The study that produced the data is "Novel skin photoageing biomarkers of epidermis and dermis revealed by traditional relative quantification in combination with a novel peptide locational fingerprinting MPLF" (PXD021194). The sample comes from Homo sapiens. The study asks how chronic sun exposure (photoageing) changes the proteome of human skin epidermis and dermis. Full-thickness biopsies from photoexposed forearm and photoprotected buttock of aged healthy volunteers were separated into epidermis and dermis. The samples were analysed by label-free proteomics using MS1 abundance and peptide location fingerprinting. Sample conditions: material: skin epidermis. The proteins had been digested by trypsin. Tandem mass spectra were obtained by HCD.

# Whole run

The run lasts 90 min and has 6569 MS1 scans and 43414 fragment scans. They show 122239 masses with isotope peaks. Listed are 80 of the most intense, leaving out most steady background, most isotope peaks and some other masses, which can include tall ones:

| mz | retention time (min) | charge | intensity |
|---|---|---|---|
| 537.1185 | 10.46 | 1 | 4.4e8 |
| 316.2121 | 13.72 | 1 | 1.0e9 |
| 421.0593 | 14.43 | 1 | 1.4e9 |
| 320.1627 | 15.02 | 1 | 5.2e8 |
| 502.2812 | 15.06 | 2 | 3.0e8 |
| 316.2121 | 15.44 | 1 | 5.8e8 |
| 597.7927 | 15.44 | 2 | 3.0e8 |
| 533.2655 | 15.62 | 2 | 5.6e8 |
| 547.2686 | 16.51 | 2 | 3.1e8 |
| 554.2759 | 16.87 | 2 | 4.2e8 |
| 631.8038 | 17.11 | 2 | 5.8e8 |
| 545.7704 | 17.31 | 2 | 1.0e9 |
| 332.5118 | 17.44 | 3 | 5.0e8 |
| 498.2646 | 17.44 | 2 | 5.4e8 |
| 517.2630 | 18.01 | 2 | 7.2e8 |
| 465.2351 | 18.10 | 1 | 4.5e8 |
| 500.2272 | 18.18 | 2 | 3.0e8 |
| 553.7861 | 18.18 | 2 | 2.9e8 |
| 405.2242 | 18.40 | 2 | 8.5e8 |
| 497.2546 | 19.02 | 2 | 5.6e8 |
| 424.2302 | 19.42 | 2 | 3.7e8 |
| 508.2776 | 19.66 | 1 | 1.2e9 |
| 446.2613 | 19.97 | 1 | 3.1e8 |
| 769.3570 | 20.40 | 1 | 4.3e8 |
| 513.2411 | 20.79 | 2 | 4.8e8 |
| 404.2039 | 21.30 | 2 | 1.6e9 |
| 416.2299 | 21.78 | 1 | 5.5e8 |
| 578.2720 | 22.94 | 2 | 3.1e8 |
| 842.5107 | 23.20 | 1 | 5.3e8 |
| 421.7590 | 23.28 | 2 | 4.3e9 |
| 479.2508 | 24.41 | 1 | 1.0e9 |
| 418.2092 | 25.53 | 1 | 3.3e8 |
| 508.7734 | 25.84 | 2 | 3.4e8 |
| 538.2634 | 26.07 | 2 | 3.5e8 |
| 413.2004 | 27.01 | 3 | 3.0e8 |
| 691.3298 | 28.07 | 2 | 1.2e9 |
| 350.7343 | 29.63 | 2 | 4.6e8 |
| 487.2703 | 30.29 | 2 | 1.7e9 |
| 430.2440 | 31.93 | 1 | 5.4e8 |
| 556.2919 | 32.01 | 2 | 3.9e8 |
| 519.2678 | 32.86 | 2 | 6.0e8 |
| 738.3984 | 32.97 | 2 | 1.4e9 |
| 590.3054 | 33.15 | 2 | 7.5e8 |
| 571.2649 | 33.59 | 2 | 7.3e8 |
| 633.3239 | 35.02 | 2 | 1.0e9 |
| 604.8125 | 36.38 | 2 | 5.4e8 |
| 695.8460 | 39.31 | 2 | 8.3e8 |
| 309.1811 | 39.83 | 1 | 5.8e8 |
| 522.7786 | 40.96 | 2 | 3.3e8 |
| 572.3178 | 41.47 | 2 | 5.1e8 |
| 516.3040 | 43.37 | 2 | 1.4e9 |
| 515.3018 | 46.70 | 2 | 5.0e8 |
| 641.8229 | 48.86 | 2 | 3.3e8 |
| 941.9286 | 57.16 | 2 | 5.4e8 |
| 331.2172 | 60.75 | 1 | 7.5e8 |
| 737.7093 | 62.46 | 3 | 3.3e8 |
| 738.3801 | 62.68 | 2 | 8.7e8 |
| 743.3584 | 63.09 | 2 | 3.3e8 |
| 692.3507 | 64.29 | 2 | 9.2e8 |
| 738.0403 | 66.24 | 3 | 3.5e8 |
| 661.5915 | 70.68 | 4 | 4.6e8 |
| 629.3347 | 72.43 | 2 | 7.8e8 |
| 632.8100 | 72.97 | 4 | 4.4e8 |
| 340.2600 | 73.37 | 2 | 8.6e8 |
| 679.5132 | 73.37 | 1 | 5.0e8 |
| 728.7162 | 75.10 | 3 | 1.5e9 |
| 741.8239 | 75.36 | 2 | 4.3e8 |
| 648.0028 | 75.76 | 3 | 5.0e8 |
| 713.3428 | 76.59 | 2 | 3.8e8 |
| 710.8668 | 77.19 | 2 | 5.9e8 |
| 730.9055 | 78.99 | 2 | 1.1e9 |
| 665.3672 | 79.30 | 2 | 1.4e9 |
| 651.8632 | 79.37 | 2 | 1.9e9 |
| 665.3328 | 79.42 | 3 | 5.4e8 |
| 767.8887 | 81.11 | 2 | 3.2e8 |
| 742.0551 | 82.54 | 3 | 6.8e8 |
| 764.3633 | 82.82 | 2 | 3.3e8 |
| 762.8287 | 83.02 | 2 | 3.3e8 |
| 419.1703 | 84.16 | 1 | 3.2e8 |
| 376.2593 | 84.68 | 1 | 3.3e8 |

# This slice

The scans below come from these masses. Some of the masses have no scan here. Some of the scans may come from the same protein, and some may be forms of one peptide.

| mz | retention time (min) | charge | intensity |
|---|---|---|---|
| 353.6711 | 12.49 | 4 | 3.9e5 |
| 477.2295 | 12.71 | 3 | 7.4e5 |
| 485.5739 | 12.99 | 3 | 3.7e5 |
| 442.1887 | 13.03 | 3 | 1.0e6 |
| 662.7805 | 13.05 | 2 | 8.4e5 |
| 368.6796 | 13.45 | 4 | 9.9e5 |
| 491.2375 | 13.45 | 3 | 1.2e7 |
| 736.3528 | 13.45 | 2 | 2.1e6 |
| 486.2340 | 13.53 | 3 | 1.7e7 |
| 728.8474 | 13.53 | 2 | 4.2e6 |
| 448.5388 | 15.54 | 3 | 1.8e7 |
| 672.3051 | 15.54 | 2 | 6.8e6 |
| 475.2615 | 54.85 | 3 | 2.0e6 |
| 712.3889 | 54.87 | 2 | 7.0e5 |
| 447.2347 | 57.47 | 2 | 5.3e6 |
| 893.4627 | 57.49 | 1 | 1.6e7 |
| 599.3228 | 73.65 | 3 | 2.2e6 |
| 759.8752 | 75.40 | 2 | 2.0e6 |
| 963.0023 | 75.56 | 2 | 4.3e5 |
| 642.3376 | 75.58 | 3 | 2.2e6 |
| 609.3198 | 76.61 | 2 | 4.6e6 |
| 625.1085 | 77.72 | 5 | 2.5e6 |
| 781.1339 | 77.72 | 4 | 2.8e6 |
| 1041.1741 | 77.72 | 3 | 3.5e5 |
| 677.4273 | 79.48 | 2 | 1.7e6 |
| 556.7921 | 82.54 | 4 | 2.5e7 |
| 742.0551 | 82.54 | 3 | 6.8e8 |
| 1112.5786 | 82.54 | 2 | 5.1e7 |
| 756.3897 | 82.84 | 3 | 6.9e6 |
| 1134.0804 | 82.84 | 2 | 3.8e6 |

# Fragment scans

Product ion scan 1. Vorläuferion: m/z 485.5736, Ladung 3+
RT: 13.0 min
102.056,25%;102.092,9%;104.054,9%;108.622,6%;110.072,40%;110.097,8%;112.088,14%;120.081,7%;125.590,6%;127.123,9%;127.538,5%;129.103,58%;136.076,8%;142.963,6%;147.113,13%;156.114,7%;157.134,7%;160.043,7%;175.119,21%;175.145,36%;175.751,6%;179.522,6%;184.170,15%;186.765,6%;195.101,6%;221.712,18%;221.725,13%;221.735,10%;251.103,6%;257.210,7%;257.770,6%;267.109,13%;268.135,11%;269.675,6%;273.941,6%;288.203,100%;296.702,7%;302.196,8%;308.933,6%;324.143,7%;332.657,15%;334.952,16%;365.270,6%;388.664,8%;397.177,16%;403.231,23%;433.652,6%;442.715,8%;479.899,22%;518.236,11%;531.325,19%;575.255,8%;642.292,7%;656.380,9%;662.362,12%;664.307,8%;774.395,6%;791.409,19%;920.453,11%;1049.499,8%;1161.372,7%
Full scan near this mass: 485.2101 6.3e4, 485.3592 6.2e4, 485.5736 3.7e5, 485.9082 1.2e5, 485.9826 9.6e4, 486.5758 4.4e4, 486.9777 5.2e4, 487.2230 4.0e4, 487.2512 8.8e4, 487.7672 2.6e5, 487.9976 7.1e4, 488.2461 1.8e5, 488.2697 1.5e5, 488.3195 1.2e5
First choice: (+26)-KNHEEEMKDLR (very weak)
Peak annotations: E immonium 102.056 | M immonium 104.054 | H immonium 110.072 | R-NH3 immonium 112.088 | a1 127.123 | y1 175.119 | b3-NH3^2+ 195.101 | HE internal 267.109 | b4^2+ 268.135 | y2 288.203 | b5-NH3^2+ 324.143 | b5^2+ 332.657 | b6-NH3^2+ 388.664 | b6^2+ 397.177 | y3 403.231 | parent-NH3^3+ 479.899 | b4-NH3 518.236 | y4 531.325 | b9-H2O^2+ 575.255 | y10-NH3^2+ 642.292 | y5 662.362 | b5 664.307 | y6 791.409 | y7 920.453 | y8 1049.499

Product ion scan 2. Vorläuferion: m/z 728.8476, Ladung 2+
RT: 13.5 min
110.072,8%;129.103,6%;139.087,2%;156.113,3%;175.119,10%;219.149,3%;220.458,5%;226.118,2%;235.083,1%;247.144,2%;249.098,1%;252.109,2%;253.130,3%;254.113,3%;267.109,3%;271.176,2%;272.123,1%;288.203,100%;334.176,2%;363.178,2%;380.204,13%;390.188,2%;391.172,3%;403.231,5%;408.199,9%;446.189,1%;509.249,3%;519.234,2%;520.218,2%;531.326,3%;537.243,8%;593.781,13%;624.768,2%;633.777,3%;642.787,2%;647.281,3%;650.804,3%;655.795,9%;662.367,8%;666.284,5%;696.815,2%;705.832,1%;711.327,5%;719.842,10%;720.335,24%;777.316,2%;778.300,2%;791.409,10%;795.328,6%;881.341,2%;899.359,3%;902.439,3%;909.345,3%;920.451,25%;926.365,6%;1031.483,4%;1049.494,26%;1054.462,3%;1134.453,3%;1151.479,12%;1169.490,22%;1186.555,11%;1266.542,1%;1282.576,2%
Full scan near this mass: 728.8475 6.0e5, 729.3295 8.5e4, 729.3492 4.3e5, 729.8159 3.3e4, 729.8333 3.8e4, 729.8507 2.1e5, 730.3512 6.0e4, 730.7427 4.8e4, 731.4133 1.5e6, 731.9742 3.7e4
First choice: (fo)-KNHEEEMKDLR (strong)
Peak annotations: H immonium 110.072 | a1 129.103 | y1 175.119 | HE-H2O internal 249.098 | NH internal 252.109 | b2-H2O 253.130 | b2-NH3 254.113 | HE internal 267.109 | y2-NH3 271.176 | y2 288.203 | a3 380.204 | b3-H2O 390.188 | b3-NH3 391.172 | y3 403.231 | b3 408.199 | a4 509.249 | b4-H2O 519.234 | b4-NH3 520.218 | y4 531.326 | b4 537.243 | y9^2+ 593.781 | y10^2+ 650.804 | y5 662.367 | b5 666.284 | parent-H2O^2+ 719.842 | parent-NH3^2+ 720.335 | b6-H2O 777.316 | b6-NH3 778.300 | y6 791.409 | b6 795.328 | y7-H2O 902.439 | b7-NH3 909.345 | y7 920.451 | b7 926.365 | y8-H2O 1031.483 | y8 1049.494 | b8 1054.462 | b9-H2O 1151.479 | b9 1169.490 | y9 1186.555 | b10 1282.576

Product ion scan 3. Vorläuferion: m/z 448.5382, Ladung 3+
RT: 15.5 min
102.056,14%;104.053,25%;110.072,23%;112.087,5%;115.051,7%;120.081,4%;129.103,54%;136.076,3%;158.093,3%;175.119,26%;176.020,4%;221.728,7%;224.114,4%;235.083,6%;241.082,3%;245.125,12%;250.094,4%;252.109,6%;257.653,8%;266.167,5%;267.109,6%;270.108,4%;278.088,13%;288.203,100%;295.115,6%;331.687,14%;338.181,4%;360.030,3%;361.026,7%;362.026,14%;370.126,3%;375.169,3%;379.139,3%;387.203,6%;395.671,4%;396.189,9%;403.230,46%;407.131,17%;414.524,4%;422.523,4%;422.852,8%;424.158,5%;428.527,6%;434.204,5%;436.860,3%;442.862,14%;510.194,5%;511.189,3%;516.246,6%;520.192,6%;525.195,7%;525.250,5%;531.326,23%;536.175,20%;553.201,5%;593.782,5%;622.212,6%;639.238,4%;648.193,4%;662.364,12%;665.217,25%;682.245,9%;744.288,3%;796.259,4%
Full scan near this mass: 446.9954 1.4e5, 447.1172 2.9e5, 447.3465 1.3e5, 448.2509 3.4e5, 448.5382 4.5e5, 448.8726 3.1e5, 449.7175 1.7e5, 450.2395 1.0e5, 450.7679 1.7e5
Relative to scan 2, this peptide measures about 113.09 Da lighter. Recurring here: scan 2's y1, y2, y3, y4, y5 and y9^2+. Moved by the same mass: scan 2's b3 to 295.115 (b2 here), b4 to 424.158 (b3 here), b5 to 553.201 (b4 here), b6 to 682.245 (b5 here).
First choice: (carb)-NHEEEMKDLR (strong)
Peak annotations: E immonium 102.056 | M immonium 104.053 | H immonium 110.072 | R-NH3 immonium 112.087 | y1-NH3 158.093 | y1 175.119 | y4-NH3^2+ 257.653 | y4^2+ 266.167 | HE internal 267.109 | b2-NH3 278.088 | y2 288.203 | b2 295.115 | y5^2+ 331.687 | MKD internal 375.169 | y6-H2O^2+ 387.203 | y9^3+ 396.189 | y3 403.230 | b3-NH3 407.131 | b3 424.158 | parent-NH3^3+ 442.862 | y8-H2O^2+ 516.246 | b8-NH3^2+ 520.192 | HEEE internal 525.195 | y8^2+ 525.250 | y4 531.326 | b4-NH3 536.175 | b4 553.201 | y9^2+ 593.782 | y5 662.364 | b5-NH3 665.217 | b5 682.245 | b6-NH3 796.259

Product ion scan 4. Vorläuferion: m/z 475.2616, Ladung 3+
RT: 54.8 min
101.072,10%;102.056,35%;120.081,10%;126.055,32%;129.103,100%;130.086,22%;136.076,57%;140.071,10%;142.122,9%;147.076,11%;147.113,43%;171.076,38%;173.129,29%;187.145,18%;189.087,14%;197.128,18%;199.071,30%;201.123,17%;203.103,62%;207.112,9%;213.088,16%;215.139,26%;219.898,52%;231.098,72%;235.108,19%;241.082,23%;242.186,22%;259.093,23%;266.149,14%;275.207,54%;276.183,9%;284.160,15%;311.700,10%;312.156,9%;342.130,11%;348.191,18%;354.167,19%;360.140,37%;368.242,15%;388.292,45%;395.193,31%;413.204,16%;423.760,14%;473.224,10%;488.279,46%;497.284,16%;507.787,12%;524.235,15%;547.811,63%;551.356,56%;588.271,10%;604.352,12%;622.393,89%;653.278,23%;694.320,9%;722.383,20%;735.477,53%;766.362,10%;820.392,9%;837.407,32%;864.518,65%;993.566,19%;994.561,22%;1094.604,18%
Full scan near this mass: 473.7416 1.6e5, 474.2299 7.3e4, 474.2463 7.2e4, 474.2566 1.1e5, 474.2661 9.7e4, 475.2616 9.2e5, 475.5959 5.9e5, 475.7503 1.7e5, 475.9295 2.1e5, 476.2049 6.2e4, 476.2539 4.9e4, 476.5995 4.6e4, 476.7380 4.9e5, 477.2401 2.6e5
First choice: ESLTEELAYLKK (very strong)
Peak annotations: a1 102.056 | y1-H2O 129.103 | y1-NH3 130.086 | Y immonium 136.076 | y1 147.113 | SL-CO internal 173.129 | LT-CO internal 187.145 | a2 189.087 | LT-H2O internal 197.128 | b2-H2O 199.071 | SL internal 201.123 | TE-CO internal 203.103 | AY-CO internal 207.112 | TE-H2O internal 213.088 | LT internal 215.139 | TE internal 231.098 | AY internal 235.108 | EE-H2O internal 241.082 | LK internal 242.186 | EE internal 259.093 | y2 275.207 | y4^2+ 276.183 | y5^2+ 311.700 | b3-H2O 312.156 | TEE-H2O internal 342.130 | LAY internal 348.191 | TEE internal 360.140 | y6^2+ 368.242 | y3 388.292 | b4-H2O 413.204 | y7-H2O^2+ 423.760 | LTEE internal 473.224 | y8-H2O^2+ 488.279 | y8^2+ 497.284 | y9^2+ 547.811 | y4 551.356 | y10^2+ 604.352 | y5 622.393 | y6 735.477 | y7 864.518 | y8 993.566 | y8 M+1 994.561 | y9 1094.604

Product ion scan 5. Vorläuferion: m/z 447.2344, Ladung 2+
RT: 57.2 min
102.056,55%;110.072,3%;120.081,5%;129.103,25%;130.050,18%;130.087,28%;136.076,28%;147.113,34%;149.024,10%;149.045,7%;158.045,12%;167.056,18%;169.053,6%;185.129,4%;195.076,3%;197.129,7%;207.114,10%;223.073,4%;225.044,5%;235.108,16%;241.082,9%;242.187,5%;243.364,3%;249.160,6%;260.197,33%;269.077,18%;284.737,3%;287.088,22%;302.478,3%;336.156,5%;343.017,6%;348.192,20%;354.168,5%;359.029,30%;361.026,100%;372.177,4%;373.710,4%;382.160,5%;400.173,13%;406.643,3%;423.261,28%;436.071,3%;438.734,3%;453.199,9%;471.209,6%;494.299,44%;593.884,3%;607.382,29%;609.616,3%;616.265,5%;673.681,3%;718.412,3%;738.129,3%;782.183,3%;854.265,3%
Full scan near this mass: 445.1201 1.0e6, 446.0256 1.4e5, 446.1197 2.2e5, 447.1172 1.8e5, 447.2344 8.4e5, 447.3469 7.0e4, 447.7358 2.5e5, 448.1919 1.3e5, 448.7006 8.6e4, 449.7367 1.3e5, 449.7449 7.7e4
First choice: (fo)-EELAYLK (strong)
Peak annotations: E immonium 102.056 | y1-H2O 129.103 | a1 130.050 | y1-NH3 130.087 | Y immonium 136.076 | y1 147.113 | b1 158.045 | LA internal 185.129 | AY-CO internal 207.114 | AY internal 235.108 | y2-H2O 242.187 | y2 260.197 | b2-H2O 269.077 | b2 287.088 | LAY internal 348.192 | a3 372.177 | b3-H2O 382.160 | b3 400.173 | y3 423.261 | b4-H2O 453.199 | b4 471.209 | y4 494.299 | y5 607.382 | b5-H2O 616.265 | y6-H2O 718.412

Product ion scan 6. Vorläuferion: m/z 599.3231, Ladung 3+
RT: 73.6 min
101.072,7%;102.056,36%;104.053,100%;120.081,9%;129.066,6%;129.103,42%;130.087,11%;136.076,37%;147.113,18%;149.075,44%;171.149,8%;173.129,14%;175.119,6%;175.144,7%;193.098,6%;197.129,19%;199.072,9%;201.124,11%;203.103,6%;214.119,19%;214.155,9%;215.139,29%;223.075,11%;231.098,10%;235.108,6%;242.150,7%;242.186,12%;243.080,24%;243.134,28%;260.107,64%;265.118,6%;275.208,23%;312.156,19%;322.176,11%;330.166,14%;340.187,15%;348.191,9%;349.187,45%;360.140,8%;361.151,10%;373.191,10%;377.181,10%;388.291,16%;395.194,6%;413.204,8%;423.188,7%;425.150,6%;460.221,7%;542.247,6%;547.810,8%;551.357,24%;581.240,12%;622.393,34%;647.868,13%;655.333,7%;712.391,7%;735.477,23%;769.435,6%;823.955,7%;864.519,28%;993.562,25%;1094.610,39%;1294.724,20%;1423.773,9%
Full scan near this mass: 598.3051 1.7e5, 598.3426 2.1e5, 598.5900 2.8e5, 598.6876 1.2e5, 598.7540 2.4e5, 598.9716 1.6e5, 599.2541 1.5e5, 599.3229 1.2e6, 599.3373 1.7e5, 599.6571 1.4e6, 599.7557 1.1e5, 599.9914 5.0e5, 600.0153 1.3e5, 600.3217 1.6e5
Compared with scan 4, this peptide measures about 372.18 Da heavier. The peaks in common include that scan's y3, y4, y5, y6, y7, y8, y9 and y9^2+.
First choice: MQIESLTEELAYLKK (very strong)
Peak annotations: Q immonium 101.072 | E immonium 102.056 | M immonium 104.053 | y1-H2O 129.103 | y1-NH3 130.087 | Y immonium 136.076 | y1 147.113 | SL-CO internal 173.129 | LT-H2O internal 197.129 | SL internal 201.124 | TE-CO internal 203.103 | QI-CO internal 214.155 | LT internal 215.139 | TE internal 231.098 | AY internal 235.108 | QI internal 242.150 | LK internal 242.186 | b2-NH3 243.080 | IE internal 243.134 | b2 260.107 | y2 275.208 | IES-H2O internal 312.156 | IES internal 330.166 | LAY internal 348.191 | TEE internal 360.140 | b3 373.191 | y3 388.291 | y9^2+ 547.810 | y4 551.357 | y5 622.393 | y11^2+ 647.868 | y12^2+ 712.391 | y6 735.477 | y14-H2O^2+ 823.955 | y7 864.519 | y8 993.562 | y9 1094.610 | y11 1294.724 | y12 1423.773

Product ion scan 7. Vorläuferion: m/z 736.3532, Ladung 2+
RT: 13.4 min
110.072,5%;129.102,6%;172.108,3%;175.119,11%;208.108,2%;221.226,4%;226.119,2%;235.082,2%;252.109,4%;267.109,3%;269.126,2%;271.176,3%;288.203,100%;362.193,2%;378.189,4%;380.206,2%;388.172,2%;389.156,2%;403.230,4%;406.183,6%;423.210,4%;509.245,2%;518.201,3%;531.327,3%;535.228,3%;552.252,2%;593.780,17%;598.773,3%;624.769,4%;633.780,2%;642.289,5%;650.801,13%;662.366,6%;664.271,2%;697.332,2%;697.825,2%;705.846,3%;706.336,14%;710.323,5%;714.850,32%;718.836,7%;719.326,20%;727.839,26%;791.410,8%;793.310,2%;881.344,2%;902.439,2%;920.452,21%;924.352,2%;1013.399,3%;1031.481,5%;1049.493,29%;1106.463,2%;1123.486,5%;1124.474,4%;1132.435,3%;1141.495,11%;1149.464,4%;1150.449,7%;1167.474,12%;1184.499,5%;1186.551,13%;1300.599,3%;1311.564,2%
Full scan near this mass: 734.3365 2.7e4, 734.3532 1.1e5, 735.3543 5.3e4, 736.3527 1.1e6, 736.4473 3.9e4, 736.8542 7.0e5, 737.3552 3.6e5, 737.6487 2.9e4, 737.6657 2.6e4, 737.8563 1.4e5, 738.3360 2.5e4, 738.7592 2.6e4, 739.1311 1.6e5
Against scan 3, the neutral mass is about 128.10 Da heavier. The peaks in common include that scan's y1, y2, y3, y4, y5 and y9^2+. Moved by the same mass: that scan's b2 to 423.210 (b3 here), b3 to 552.252 (b4 here).
First choice: (carb)-KNHEEEMKDLR (strong)
Peak annotations: H immonium 110.072 | b1 172.108 | y1 175.119 | NH internal 252.109 | HE internal 267.109 | b2-NH3 269.126 | y2-NH3 271.176 | y2 288.203 | y3 403.230 | b3-NH3 406.183 | b3 423.210 | y4 531.327 | b4-NH3 535.228 | b4 552.252 | y9^2+ 593.780 | y10-NH3^2+ 642.289 | y10^2+ 650.801 | y5 662.366 | b5-NH3 664.271 | parent-NH3^2+ 727.839 | y6 791.410 | b6-NH3 793.310 | y7-H2O 902.439 | y7 920.452 | b7-NH3 924.352 | y8-H2O 1031.481 | y8 1049.493 | b9-NH3 1167.474 | b9 1184.499 | y9 1186.551 | y10 1300.599

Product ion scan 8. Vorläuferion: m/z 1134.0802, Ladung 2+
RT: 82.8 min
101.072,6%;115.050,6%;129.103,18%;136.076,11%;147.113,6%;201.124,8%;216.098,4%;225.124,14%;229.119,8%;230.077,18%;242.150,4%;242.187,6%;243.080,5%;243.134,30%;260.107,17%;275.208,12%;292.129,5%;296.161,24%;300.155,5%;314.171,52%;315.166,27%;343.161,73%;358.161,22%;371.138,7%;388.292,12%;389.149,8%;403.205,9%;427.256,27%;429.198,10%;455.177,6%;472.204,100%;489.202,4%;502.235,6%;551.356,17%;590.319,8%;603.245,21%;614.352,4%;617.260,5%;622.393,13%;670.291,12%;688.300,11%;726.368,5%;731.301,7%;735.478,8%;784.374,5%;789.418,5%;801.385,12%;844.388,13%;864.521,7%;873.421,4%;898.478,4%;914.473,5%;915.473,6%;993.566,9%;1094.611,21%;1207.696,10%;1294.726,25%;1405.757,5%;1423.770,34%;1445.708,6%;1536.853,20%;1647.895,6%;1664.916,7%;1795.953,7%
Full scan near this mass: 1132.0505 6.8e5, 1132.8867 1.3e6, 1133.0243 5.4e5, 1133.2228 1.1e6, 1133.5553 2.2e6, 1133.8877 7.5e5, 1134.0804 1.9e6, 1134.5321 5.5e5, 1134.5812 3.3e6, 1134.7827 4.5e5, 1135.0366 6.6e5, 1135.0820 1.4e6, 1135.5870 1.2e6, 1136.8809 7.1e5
Compared with scan 6, this peptide measures about 471.20 Da heavier. Shared peaks include that scan's y4, y5, y6, y7, y8, y9, y11 and y12. Moved by the same mass: scan 6's b2 to 731.301 (b6 here), b3 to 844.388 (b7 here).
First choice: (carb)-ADLEMQIESLTEELAYLKK (strong)
Peak annotations: Q immonium 101.072 | b1 115.050 | y1-H2O 129.103 | Y immonium 136.076 | y1 147.113 | SL internal 201.124 | LE-H2O internal 225.124 | DL internal 229.119 | b2 230.077 | QI internal 242.150 | LK internal 242.187 | LE internal 243.134 | MQ internal 260.107 | y2 275.208 | ELA-H2O internal 296.161 | ELA internal 314.171 | a3 315.166 | b3 343.161 | DLE internal 358.161 | EMQ-H2O internal 371.138 | y3 388.292 | EMQ internal 389.149 | b4 472.204 | DLEM internal 489.202 | LEMQ internal 502.235 | y4 551.356 | b5 603.245 | y5 622.393 | b6 731.301 | y6 735.478 | b7 844.388 | y7 864.521 | y15^2+ 898.478 | y8 993.566 | y9 1094.611 | y10 1207.696 | y11 1294.726 | y12-H2O 1405.757 | y12 1423.770 | y13 1536.853 | y14-NH3 1647.895 | y14 1664.916 | y15 1795.953

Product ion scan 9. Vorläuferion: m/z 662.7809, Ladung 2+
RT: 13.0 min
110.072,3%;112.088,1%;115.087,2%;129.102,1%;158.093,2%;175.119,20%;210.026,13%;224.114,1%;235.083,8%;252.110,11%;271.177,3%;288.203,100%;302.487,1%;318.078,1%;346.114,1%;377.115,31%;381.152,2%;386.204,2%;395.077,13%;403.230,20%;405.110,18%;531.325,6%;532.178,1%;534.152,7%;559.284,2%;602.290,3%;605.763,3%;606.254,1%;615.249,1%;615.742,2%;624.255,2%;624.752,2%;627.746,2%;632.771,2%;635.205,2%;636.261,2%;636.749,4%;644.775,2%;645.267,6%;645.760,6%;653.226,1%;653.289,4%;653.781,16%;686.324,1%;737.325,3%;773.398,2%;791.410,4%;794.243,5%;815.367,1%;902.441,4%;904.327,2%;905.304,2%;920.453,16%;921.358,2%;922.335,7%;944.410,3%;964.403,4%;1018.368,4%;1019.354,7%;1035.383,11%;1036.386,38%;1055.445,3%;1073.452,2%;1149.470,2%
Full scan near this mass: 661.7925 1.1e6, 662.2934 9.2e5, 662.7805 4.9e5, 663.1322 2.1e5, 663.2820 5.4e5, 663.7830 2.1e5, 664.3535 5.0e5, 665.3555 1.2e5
Against scan 3, the neutral mass is about 19.05 Da lighter. Recurring here: scan 3's y1, y2, y3 and y4. Moved by the same mass: that scan's b3 to 405.110, b4 to 534.152.
First choice: NHEEEMKDLR with an aluminium ion in place of three protons (+23.958 Da) (unlocalised) (strong)
Peak annotations: H immonium 110.072 | R-NH3 immonium 112.088 | y1-NH3 158.093 | y1 175.119 | a2 224.114 | b2-NH3 235.083 | b2 252.110 | y2-NH3 271.177 | y2 288.203 | a3 377.115 | y3-NH3 386.204 | y3 403.230 | b3 405.110 | y4 531.325 | b4 534.152 | y9^2+ 605.763 | parent-H2O^2+ 653.781 | y6-H2O 773.398 | y6 791.410 | b6 794.243 | y7-H2O 902.441 | b7-H2O 904.327 | b7-NH3 905.304 | y7 920.453 | b7 922.335 | b8-H2O 1019.354 | y8-H2O 1055.445 | y8 1073.452

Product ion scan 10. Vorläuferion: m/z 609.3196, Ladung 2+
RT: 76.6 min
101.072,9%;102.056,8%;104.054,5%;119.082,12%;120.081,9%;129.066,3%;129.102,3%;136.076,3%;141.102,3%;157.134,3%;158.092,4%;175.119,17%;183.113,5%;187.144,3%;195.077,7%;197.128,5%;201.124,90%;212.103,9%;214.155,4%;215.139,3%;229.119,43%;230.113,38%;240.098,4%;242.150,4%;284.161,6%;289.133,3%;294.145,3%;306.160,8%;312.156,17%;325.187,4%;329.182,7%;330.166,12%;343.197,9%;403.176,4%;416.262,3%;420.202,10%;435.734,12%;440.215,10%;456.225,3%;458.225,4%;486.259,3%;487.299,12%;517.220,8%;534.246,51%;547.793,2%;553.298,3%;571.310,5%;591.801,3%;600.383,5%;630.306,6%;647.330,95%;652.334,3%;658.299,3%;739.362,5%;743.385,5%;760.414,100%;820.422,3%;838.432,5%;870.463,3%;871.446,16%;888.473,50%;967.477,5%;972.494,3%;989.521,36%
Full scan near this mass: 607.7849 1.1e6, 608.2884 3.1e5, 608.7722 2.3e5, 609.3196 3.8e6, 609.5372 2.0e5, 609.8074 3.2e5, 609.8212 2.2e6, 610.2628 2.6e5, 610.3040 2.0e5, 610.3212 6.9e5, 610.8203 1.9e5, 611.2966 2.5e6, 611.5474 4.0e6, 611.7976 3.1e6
First choice: DLTQLLNNMR (very strong)
Peak annotations: Q immonium 101.072 | M immonium 104.054 | y1-NH3 158.092 | y1 175.119 | LT-CO internal 187.144 | LT-H2O internal 197.128 | a2 201.124 | TQ-H2O internal 212.103 | QL-CO internal 214.155 | LT internal 215.139 | b2 229.119 | TQ internal 230.113 | QL internal 242.150 | y2-NH3 289.133 | y2 306.160 | b3-H2O 312.156 | LTQ-H2O internal 325.187 | b3 330.166 | LTQ internal 343.197 | y3-NH3 403.176 | y3 420.202 | b4-H2O 440.215 | b4 458.225 | y8-H2O^2+ 486.259 | y4-NH3 517.220 | y4 534.246 | b5-H2O 553.298 | b5 571.310 | y5-NH3 630.306 | y5 647.330 | y6-NH3 743.385 | y6 760.414 | y7-NH3 871.446 | y7 888.473 | y8-NH3 972.494 | y8 989.521

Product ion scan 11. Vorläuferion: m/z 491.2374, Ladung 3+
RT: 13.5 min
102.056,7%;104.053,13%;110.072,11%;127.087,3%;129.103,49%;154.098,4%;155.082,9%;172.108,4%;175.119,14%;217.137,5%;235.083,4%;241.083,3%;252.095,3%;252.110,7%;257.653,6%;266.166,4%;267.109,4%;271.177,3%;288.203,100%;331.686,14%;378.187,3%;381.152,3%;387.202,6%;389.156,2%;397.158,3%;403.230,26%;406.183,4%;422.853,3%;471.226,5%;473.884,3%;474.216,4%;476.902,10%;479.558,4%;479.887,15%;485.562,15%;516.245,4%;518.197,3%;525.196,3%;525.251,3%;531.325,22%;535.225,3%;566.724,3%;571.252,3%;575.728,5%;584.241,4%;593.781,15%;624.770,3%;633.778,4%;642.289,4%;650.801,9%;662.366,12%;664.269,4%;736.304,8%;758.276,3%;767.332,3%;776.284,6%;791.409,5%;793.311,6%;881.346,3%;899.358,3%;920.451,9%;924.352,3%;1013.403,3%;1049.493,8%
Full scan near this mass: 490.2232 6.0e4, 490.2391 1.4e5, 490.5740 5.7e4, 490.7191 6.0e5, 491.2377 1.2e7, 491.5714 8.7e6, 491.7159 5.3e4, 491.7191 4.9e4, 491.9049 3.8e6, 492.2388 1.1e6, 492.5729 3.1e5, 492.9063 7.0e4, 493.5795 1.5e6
The same neutral mass as scan 7, at another charge and at about the same time. The peaks in common include scan 7's y3, y4, y5, y6, y7, y8, y9^2+ and y10^2+.
First choice: (carb)-KNHEEEMKDLR (strong)
Peak annotations: E immonium 102.056 | M immonium 104.053 | H immonium 110.072 | b1 172.108 | y1 175.119 | NH internal 252.110 | y4-NH3^2+ 257.653 | y4^2+ 266.166 | HE internal 267.109 | y2-NH3 271.177 | y2 288.203 | y5^2+ 331.686 | NHE internal 381.152 | y6-H2O^2+ 387.202 | b6-NH3^2+ 397.158 | y3 403.230 | b3-NH3 406.183 | parent-NH3^3+ 485.562 | y8-H2O^2+ 516.245 | HEEE internal 525.196 | y8^2+ 525.251 | y4 531.325 | b4-NH3 535.225 | b9-NH3^2+ 584.241 | y9^2+ 593.781 | y10-NH3^2+ 642.289 | y10^2+ 650.801 | y5 662.366 | b5-NH3 664.269 | y6 791.409 | b6-NH3 793.311 | y7 920.451 | b7-NH3 924.352 | y8 1049.493

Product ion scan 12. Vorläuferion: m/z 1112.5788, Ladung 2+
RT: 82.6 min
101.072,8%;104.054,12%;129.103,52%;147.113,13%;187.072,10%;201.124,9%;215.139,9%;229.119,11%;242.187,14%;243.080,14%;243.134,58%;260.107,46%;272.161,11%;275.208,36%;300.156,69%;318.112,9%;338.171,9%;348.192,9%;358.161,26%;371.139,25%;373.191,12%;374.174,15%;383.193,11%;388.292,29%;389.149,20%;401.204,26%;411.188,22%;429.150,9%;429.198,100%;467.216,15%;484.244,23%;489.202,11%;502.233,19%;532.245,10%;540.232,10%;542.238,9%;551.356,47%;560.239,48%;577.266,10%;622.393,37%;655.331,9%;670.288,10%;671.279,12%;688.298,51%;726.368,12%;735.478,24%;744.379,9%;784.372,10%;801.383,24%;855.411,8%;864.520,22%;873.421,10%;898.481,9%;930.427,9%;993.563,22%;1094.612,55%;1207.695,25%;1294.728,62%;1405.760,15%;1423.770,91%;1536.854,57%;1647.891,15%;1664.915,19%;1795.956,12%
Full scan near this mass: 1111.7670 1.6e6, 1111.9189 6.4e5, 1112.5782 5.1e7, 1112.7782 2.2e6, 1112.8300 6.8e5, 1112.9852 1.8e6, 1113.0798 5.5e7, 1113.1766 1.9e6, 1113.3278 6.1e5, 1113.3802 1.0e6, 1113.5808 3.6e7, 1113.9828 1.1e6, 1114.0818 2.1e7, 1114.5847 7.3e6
Relative to scan 8, the neutral mass is about 43.00 Da lighter. The peaks in common include scan 8's y9, y10, y11, y12, y13, y14, y15 and y15^2+. Shifted by that mass: scan 8's b2 to 187.072, b3 to 300.156, b4 to 429.198, b5 to 560.239, b6 to 688.298.
First choice: ADLEMQIESLTEELAYLKK (very strong)
Peak annotations: Q immonium 101.072 | M immonium 104.054 | y1-H2O 129.103 | y1 147.113 | b2 187.072 | SL internal 201.124 | LT internal 215.139 | DL internal 229.119 | LK internal 242.187 | LE internal 243.134 | MQ internal 260.107 | a3 272.161 | y2 275.208 | b3 300.156 | LAY internal 348.192 | DLE internal 358.161 | EMQ-H2O internal 371.139 | MQI internal 373.191 | LEM internal 374.174 | y3 388.292 | EMQ internal 389.149 | a4 401.204 | b4-H2O 411.188 | b4 429.198 | DLEM internal 489.202 | LEMQ internal 502.233 | a5 532.245 | y4 551.356 | b5 560.239 | y5 622.393 | b6-H2O 670.288 | b6 688.298 | y6 735.478 | b7 801.383 | y7 864.520 | y15^2+ 898.481 | b8 930.427 | y8 993.563 | y9 1094.612 | y10 1207.695 | y11 1294.728 | y12-H2O 1405.760 | y12 1423.770 | y13 1536.854 | y14-NH3 1647.891 | y14 1664.915 | y15 1795.956

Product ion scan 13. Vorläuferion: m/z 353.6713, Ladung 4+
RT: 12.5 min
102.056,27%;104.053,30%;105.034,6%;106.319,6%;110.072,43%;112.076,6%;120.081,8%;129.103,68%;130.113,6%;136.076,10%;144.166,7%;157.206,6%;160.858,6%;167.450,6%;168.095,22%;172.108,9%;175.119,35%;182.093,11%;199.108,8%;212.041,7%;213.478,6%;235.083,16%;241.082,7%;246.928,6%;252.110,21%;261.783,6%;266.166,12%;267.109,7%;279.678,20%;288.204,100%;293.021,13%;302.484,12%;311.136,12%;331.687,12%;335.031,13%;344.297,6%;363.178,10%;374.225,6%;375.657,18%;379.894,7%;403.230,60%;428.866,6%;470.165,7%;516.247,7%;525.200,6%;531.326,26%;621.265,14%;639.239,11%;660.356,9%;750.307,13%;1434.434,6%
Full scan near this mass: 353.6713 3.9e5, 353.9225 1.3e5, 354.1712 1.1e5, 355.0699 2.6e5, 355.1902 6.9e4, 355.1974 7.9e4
Compared with scan 2, this peptide measures about 45.02 Da lighter. Shared peaks include that scan's y1, y2, y3 and y4. Moved by the same mass: scan 2's b3 to 363.178, b5 to 621.265, b6 to 750.307.
First choice: KN(-nh3)HEEEMKDLR (moderate)
Peak annotations: E immonium 102.056 | M immonium 104.053 | H immonium 110.072 | y1 175.119 | b3^2+ 182.093 | N(-nh3)H internal 235.083 | y4^2+ 266.166 | HE internal 267.109 | y2 288.204 | b5^2+ 311.136 | y5^2+ 331.687 | b3 363.178 | b6^2+ 375.657 | y3 403.230 | y8-H2O^2+ 516.247 | y4 531.326 | b5 621.265 | b6 750.307

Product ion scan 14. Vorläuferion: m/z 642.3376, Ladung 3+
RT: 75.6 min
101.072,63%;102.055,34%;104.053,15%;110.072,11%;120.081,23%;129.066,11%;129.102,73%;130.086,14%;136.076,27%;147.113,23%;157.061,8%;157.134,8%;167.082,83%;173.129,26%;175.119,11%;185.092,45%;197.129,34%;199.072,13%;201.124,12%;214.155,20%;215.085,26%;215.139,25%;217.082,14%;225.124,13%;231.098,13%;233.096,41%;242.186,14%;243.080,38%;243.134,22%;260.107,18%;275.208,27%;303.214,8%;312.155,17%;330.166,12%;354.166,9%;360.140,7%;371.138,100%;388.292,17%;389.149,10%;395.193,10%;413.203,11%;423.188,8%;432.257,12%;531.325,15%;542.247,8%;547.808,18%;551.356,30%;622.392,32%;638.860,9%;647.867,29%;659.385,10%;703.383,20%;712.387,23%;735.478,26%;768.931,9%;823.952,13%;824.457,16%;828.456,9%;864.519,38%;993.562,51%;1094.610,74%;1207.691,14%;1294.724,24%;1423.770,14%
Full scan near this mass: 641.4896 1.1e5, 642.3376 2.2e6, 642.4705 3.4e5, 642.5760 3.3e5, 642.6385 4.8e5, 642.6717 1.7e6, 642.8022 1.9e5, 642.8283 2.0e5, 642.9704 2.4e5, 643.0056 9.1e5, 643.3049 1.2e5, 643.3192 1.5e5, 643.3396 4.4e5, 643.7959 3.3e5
Relative to scan 6, this peptide measures about 129.04 Da heavier. Shared peaks include scan 6's y7, y8, y9, y9^2+, y11, y11^2+, y12 and y12^2+. Moved by the same mass: that scan's b2 to 389.149 (b3 here).
First choice: EMQIESLTEELAYLKK (very strong)
Peak annotations: Q immonium 101.072 | a1 102.055 | M immonium 104.053 | y1-H2O 129.102 | y1-NH3 130.086 | Y immonium 136.076 | y1 147.113 | SL-CO internal 173.129 | LT-H2O internal 197.129 | ES-H2O internal 199.072 | SL internal 201.124 | LT internal 215.139 | ES internal 217.082 | IE-H2O internal 225.124 | TE internal 231.098 | a2 233.096 | LK internal 242.186 | b2-H2O 243.080 | IE internal 243.134 | MQ internal 260.107 | y2 275.208 | IES-H2O internal 312.155 | IES internal 330.166 | TEE internal 360.140 | b3-H2O 371.138 | y3 388.292 | b3 389.149 | y9^2+ 547.808 | y4 551.356 | y5 622.392 | y11-H2O^2+ 638.860 | y11^2+ 647.867 | y12-H2O^2+ 703.383 | y12^2+ 712.387 | y6 735.478 | y13^2+ 768.931 | y14-H2O^2+ 823.952 | y14-H2O^2+ M+1 824.457 | y7 864.519 | y8 993.562 | y9 1094.610 | y10 1207.691 | y11 1294.724 | y12 1423.770

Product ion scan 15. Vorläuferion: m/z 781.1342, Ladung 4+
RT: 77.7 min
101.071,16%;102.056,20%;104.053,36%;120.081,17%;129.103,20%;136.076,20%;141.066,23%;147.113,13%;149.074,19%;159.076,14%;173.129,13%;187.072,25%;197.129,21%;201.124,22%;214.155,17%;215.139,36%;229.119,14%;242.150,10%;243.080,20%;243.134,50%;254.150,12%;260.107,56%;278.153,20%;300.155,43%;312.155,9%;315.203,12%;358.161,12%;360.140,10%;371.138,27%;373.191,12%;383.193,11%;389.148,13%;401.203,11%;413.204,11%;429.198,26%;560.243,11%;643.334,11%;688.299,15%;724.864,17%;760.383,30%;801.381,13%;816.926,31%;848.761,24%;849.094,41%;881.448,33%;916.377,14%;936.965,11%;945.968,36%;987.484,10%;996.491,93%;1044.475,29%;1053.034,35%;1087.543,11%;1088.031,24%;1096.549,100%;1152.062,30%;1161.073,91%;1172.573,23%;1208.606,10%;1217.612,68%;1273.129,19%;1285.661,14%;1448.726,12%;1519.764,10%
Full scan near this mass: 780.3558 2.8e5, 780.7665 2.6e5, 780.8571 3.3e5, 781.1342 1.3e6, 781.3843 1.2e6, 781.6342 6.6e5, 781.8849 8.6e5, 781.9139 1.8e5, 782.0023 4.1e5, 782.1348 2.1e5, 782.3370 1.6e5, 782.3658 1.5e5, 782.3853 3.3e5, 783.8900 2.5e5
Relative to scan 12, the neutral mass is about 897.36 Da heavier. Recurring here: that scan's b2, b3, b4, b5, b6, b7 and y1. Moved by the same mass: that scan's y2 to 1172.573 (y9 here), y3 to 1285.661 (y10 here), y4 to 1448.726 (y11 here), y5 to 1519.764 (y12 here).
First choice: ADLEMQIESLTEELAYLKKNHEEEMK (very strong)
Peak annotations: Q immonium 101.071 | E immonium 102.056 | M immonium 104.053 | y1-H2O 129.103 | Y immonium 136.076 | y1 147.113 | a2 159.076 | SL-CO internal 173.129 | b2 187.072 | LT-H2O internal 197.129 | SL internal 201.124 | QI-CO internal 214.155 | LT internal 215.139 | DL internal 229.119 | QI internal 242.150 | LE internal 243.134 | y4-NH3^2+ 260.107 | y2 278.153 | b3 300.155 | DLE internal 358.161 | TEE internal 360.140 | EMQ-H2O internal 371.138 | MQI internal 373.191 | EMQ internal 389.148 | a4 401.203 | b4 429.198 | b5 560.243 | y10^2+ 643.334 | b6 688.299 | y11^2+ 724.864 | y12^2+ 760.383 | b7 801.381 | y13^2+ 816.926 | y14^2+ 881.448 | y7 916.377 | y15-H2O^2+ 936.965 | y15^2+ 945.968 | y16-H2O^2+ 987.484 | y16^2+ 996.491 | y8 1044.475 | y17^2+ 1053.034 | y18-H2O^2+ 1087.543 | y18-NH3^2+ 1088.031 | y18^2+ 1096.549 | y19^2+ 1161.073 | y9 1172.573 | y20-H2O^2+ 1208.606 | y20^2+ 1217.612 | y21-NH3^2+ 1273.129 | y10 1285.661 | y11 1448.726 | y12 1519.764

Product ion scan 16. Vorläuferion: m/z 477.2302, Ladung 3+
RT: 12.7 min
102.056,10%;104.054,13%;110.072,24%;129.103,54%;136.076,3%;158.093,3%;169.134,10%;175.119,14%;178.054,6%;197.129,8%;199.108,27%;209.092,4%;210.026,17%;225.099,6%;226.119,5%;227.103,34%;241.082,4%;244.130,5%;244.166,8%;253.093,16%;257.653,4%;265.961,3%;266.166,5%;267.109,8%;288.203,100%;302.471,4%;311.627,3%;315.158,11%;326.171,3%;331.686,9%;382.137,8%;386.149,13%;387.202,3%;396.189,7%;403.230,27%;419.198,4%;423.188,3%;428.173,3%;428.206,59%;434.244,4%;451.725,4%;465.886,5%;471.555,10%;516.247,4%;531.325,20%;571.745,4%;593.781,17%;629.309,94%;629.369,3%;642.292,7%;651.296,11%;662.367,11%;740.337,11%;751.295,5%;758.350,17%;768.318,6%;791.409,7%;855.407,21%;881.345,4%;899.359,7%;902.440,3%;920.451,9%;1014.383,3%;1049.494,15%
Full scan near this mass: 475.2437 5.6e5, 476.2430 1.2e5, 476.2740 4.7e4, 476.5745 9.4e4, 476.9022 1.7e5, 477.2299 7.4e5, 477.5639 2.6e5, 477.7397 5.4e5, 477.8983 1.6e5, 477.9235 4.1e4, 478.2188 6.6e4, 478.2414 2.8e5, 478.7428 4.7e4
Relative to scan 2, the neutral mass is about 27.01 Da lighter. Recurring here: that scan's y2, y3, y4, y5, y6, y7, y8 and y9^2+. Shifted by that mass: scan 2's b6 to 768.318, b7 to 899.359.
First choice: KN(deam)HEEEMKDLR (very strong)
Peak annotations: E immonium 102.056 | M immonium 104.054 | H immonium 110.072 | y1-NH3 158.093 | y1 175.119 | N(deam)H-CO internal 225.099 | b2-H2O 226.119 | b2-NH3 227.103 | b2 244.130 | N(deam)H internal 253.093 | y4-NH3^2+ 257.653 | y4^2+ 266.166 | HE internal 267.109 | y2 288.203 | b5-NH3^2+ 311.627 | y5^2+ 331.686 | N(deam)HE internal 382.137 | y6-H2O^2+ 387.202 | y9^3+ 396.189 | y3 403.230 | y7-H2O^2+ 451.725 | parent-NH3^3+ 471.555 | y8-H2O^2+ 516.247 | y4 531.325 | b9^2+ 571.745 | y9^2+ 593.781 | y10-H2O^2+ 642.292 | y10^2+ 651.296 | y5 662.367 | b6-NH3 751.295 | b6 768.318 | y6 791.409 | b7-H2O 881.345 | b7 899.359 | y7-H2O 902.440 | y7 920.451 | y8 1049.494

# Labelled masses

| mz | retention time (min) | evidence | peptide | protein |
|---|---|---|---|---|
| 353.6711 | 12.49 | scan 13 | KN(-nh3)HEEEMKDLR (uncertain) | KRT10 (or a close relative), if the peptide is right |
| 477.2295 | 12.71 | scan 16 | KN(deam)HEEEMKDLR | KRT10 (or a close relative) |
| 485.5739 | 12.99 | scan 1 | (+26)-KNHEEEMKDLR (only a guess) | KRT10 (or a close relative), if the peptide is right |
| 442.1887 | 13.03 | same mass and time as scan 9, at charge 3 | NHEEEMKDLR plus an aluminium ion in place of three protons (+23.958 Da), site not determined | KRT10 (or a close relative) |
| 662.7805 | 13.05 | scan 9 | NHEEEMKDLR with an aluminium ion in place of three protons (+23.958 Da); the site is not settled | KRT10 (or a close relative) |
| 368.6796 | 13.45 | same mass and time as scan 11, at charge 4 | (carb)-KNHEEEMKDLR | KRT10 (or a close relative) |
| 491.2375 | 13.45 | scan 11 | (carb)-KNHEEEMKDLR | KRT10 (or a close relative) |
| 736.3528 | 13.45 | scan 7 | (carb)-KNHEEEMKDLR | KRT10 (or a close relative) |
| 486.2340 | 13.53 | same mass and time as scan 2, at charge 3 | (fo)-KNHEEEMKDLR | KRT10 (or a close relative) |
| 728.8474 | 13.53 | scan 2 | (fo)-KNHEEEMKDLR | KRT10 (or a close relative) |
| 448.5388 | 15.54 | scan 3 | (carb)-NHEEEMKDLR | KRT10 (or a close relative) |
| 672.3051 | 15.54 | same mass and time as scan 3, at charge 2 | (carb)-NHEEEMKDLR | KRT10 (or a close relative) |
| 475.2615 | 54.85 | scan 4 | ESLTEELAYLKK | KRT10 (or a close relative) |
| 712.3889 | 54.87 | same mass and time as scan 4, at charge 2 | ESLTEELAYLKK | KRT10 (or a close relative) |
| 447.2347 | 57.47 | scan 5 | (fo)-EELAYLK | KRT10 (or a close relative) |
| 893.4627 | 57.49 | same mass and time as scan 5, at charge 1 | (fo)-EELAYLK | KRT10 (or a close relative) |
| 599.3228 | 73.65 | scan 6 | MQIESLTEELAYLKK | KRT10 (or a close relative) |
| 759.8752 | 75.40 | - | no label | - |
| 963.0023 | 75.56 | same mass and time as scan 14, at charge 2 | EMQIESLTEELAYLKK | KRT10 (or a close relative) |
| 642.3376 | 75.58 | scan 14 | EMQIESLTEELAYLKK | KRT10 (or a close relative) |
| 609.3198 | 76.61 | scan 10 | DLTQLLNNMR | KRT10 (or a close relative) |
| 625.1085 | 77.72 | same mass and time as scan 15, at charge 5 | ADLEMQIESLTEELAYLKKNHEEEMK | KRT10 (or a close relative) |
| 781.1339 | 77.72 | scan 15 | ADLEMQIESLTEELAYLKKNHEEEMK | KRT10 (or a close relative) |
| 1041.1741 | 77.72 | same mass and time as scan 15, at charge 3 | ADLEMQIESLTEELAYLKKNHEEEMK | KRT10 (or a close relative) |
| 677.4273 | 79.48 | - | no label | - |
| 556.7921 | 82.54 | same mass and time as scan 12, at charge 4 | ADLEMQIESLTEELAYLKK | KRT10 (or a close relative) |
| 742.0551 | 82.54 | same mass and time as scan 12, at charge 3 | ADLEMQIESLTEELAYLKK | KRT10 (or a close relative) |
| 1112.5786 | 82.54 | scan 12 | ADLEMQIESLTEELAYLKK | KRT10 (or a close relative) |
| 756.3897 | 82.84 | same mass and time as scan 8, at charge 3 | (carb)-ADLEMQIESLTEELAYLKK | KRT10 (or a close relative) |
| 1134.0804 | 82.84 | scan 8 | (carb)-ADLEMQIESLTEELAYLKK | KRT10 (or a close relative) |

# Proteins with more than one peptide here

- Scans 2, 3, 4, 5, 6, 7, 8, 9, 10, 11, 12, 14, 15 and 16: 9 peptides of Keratin, type I cytoskeletal 10 (KRT10, P13645). These scans cover residues 267-295 and 313-322 of its 584 residues. 1 of the peptides could also come from a close relative. Scans 1 and 13 may belong here too.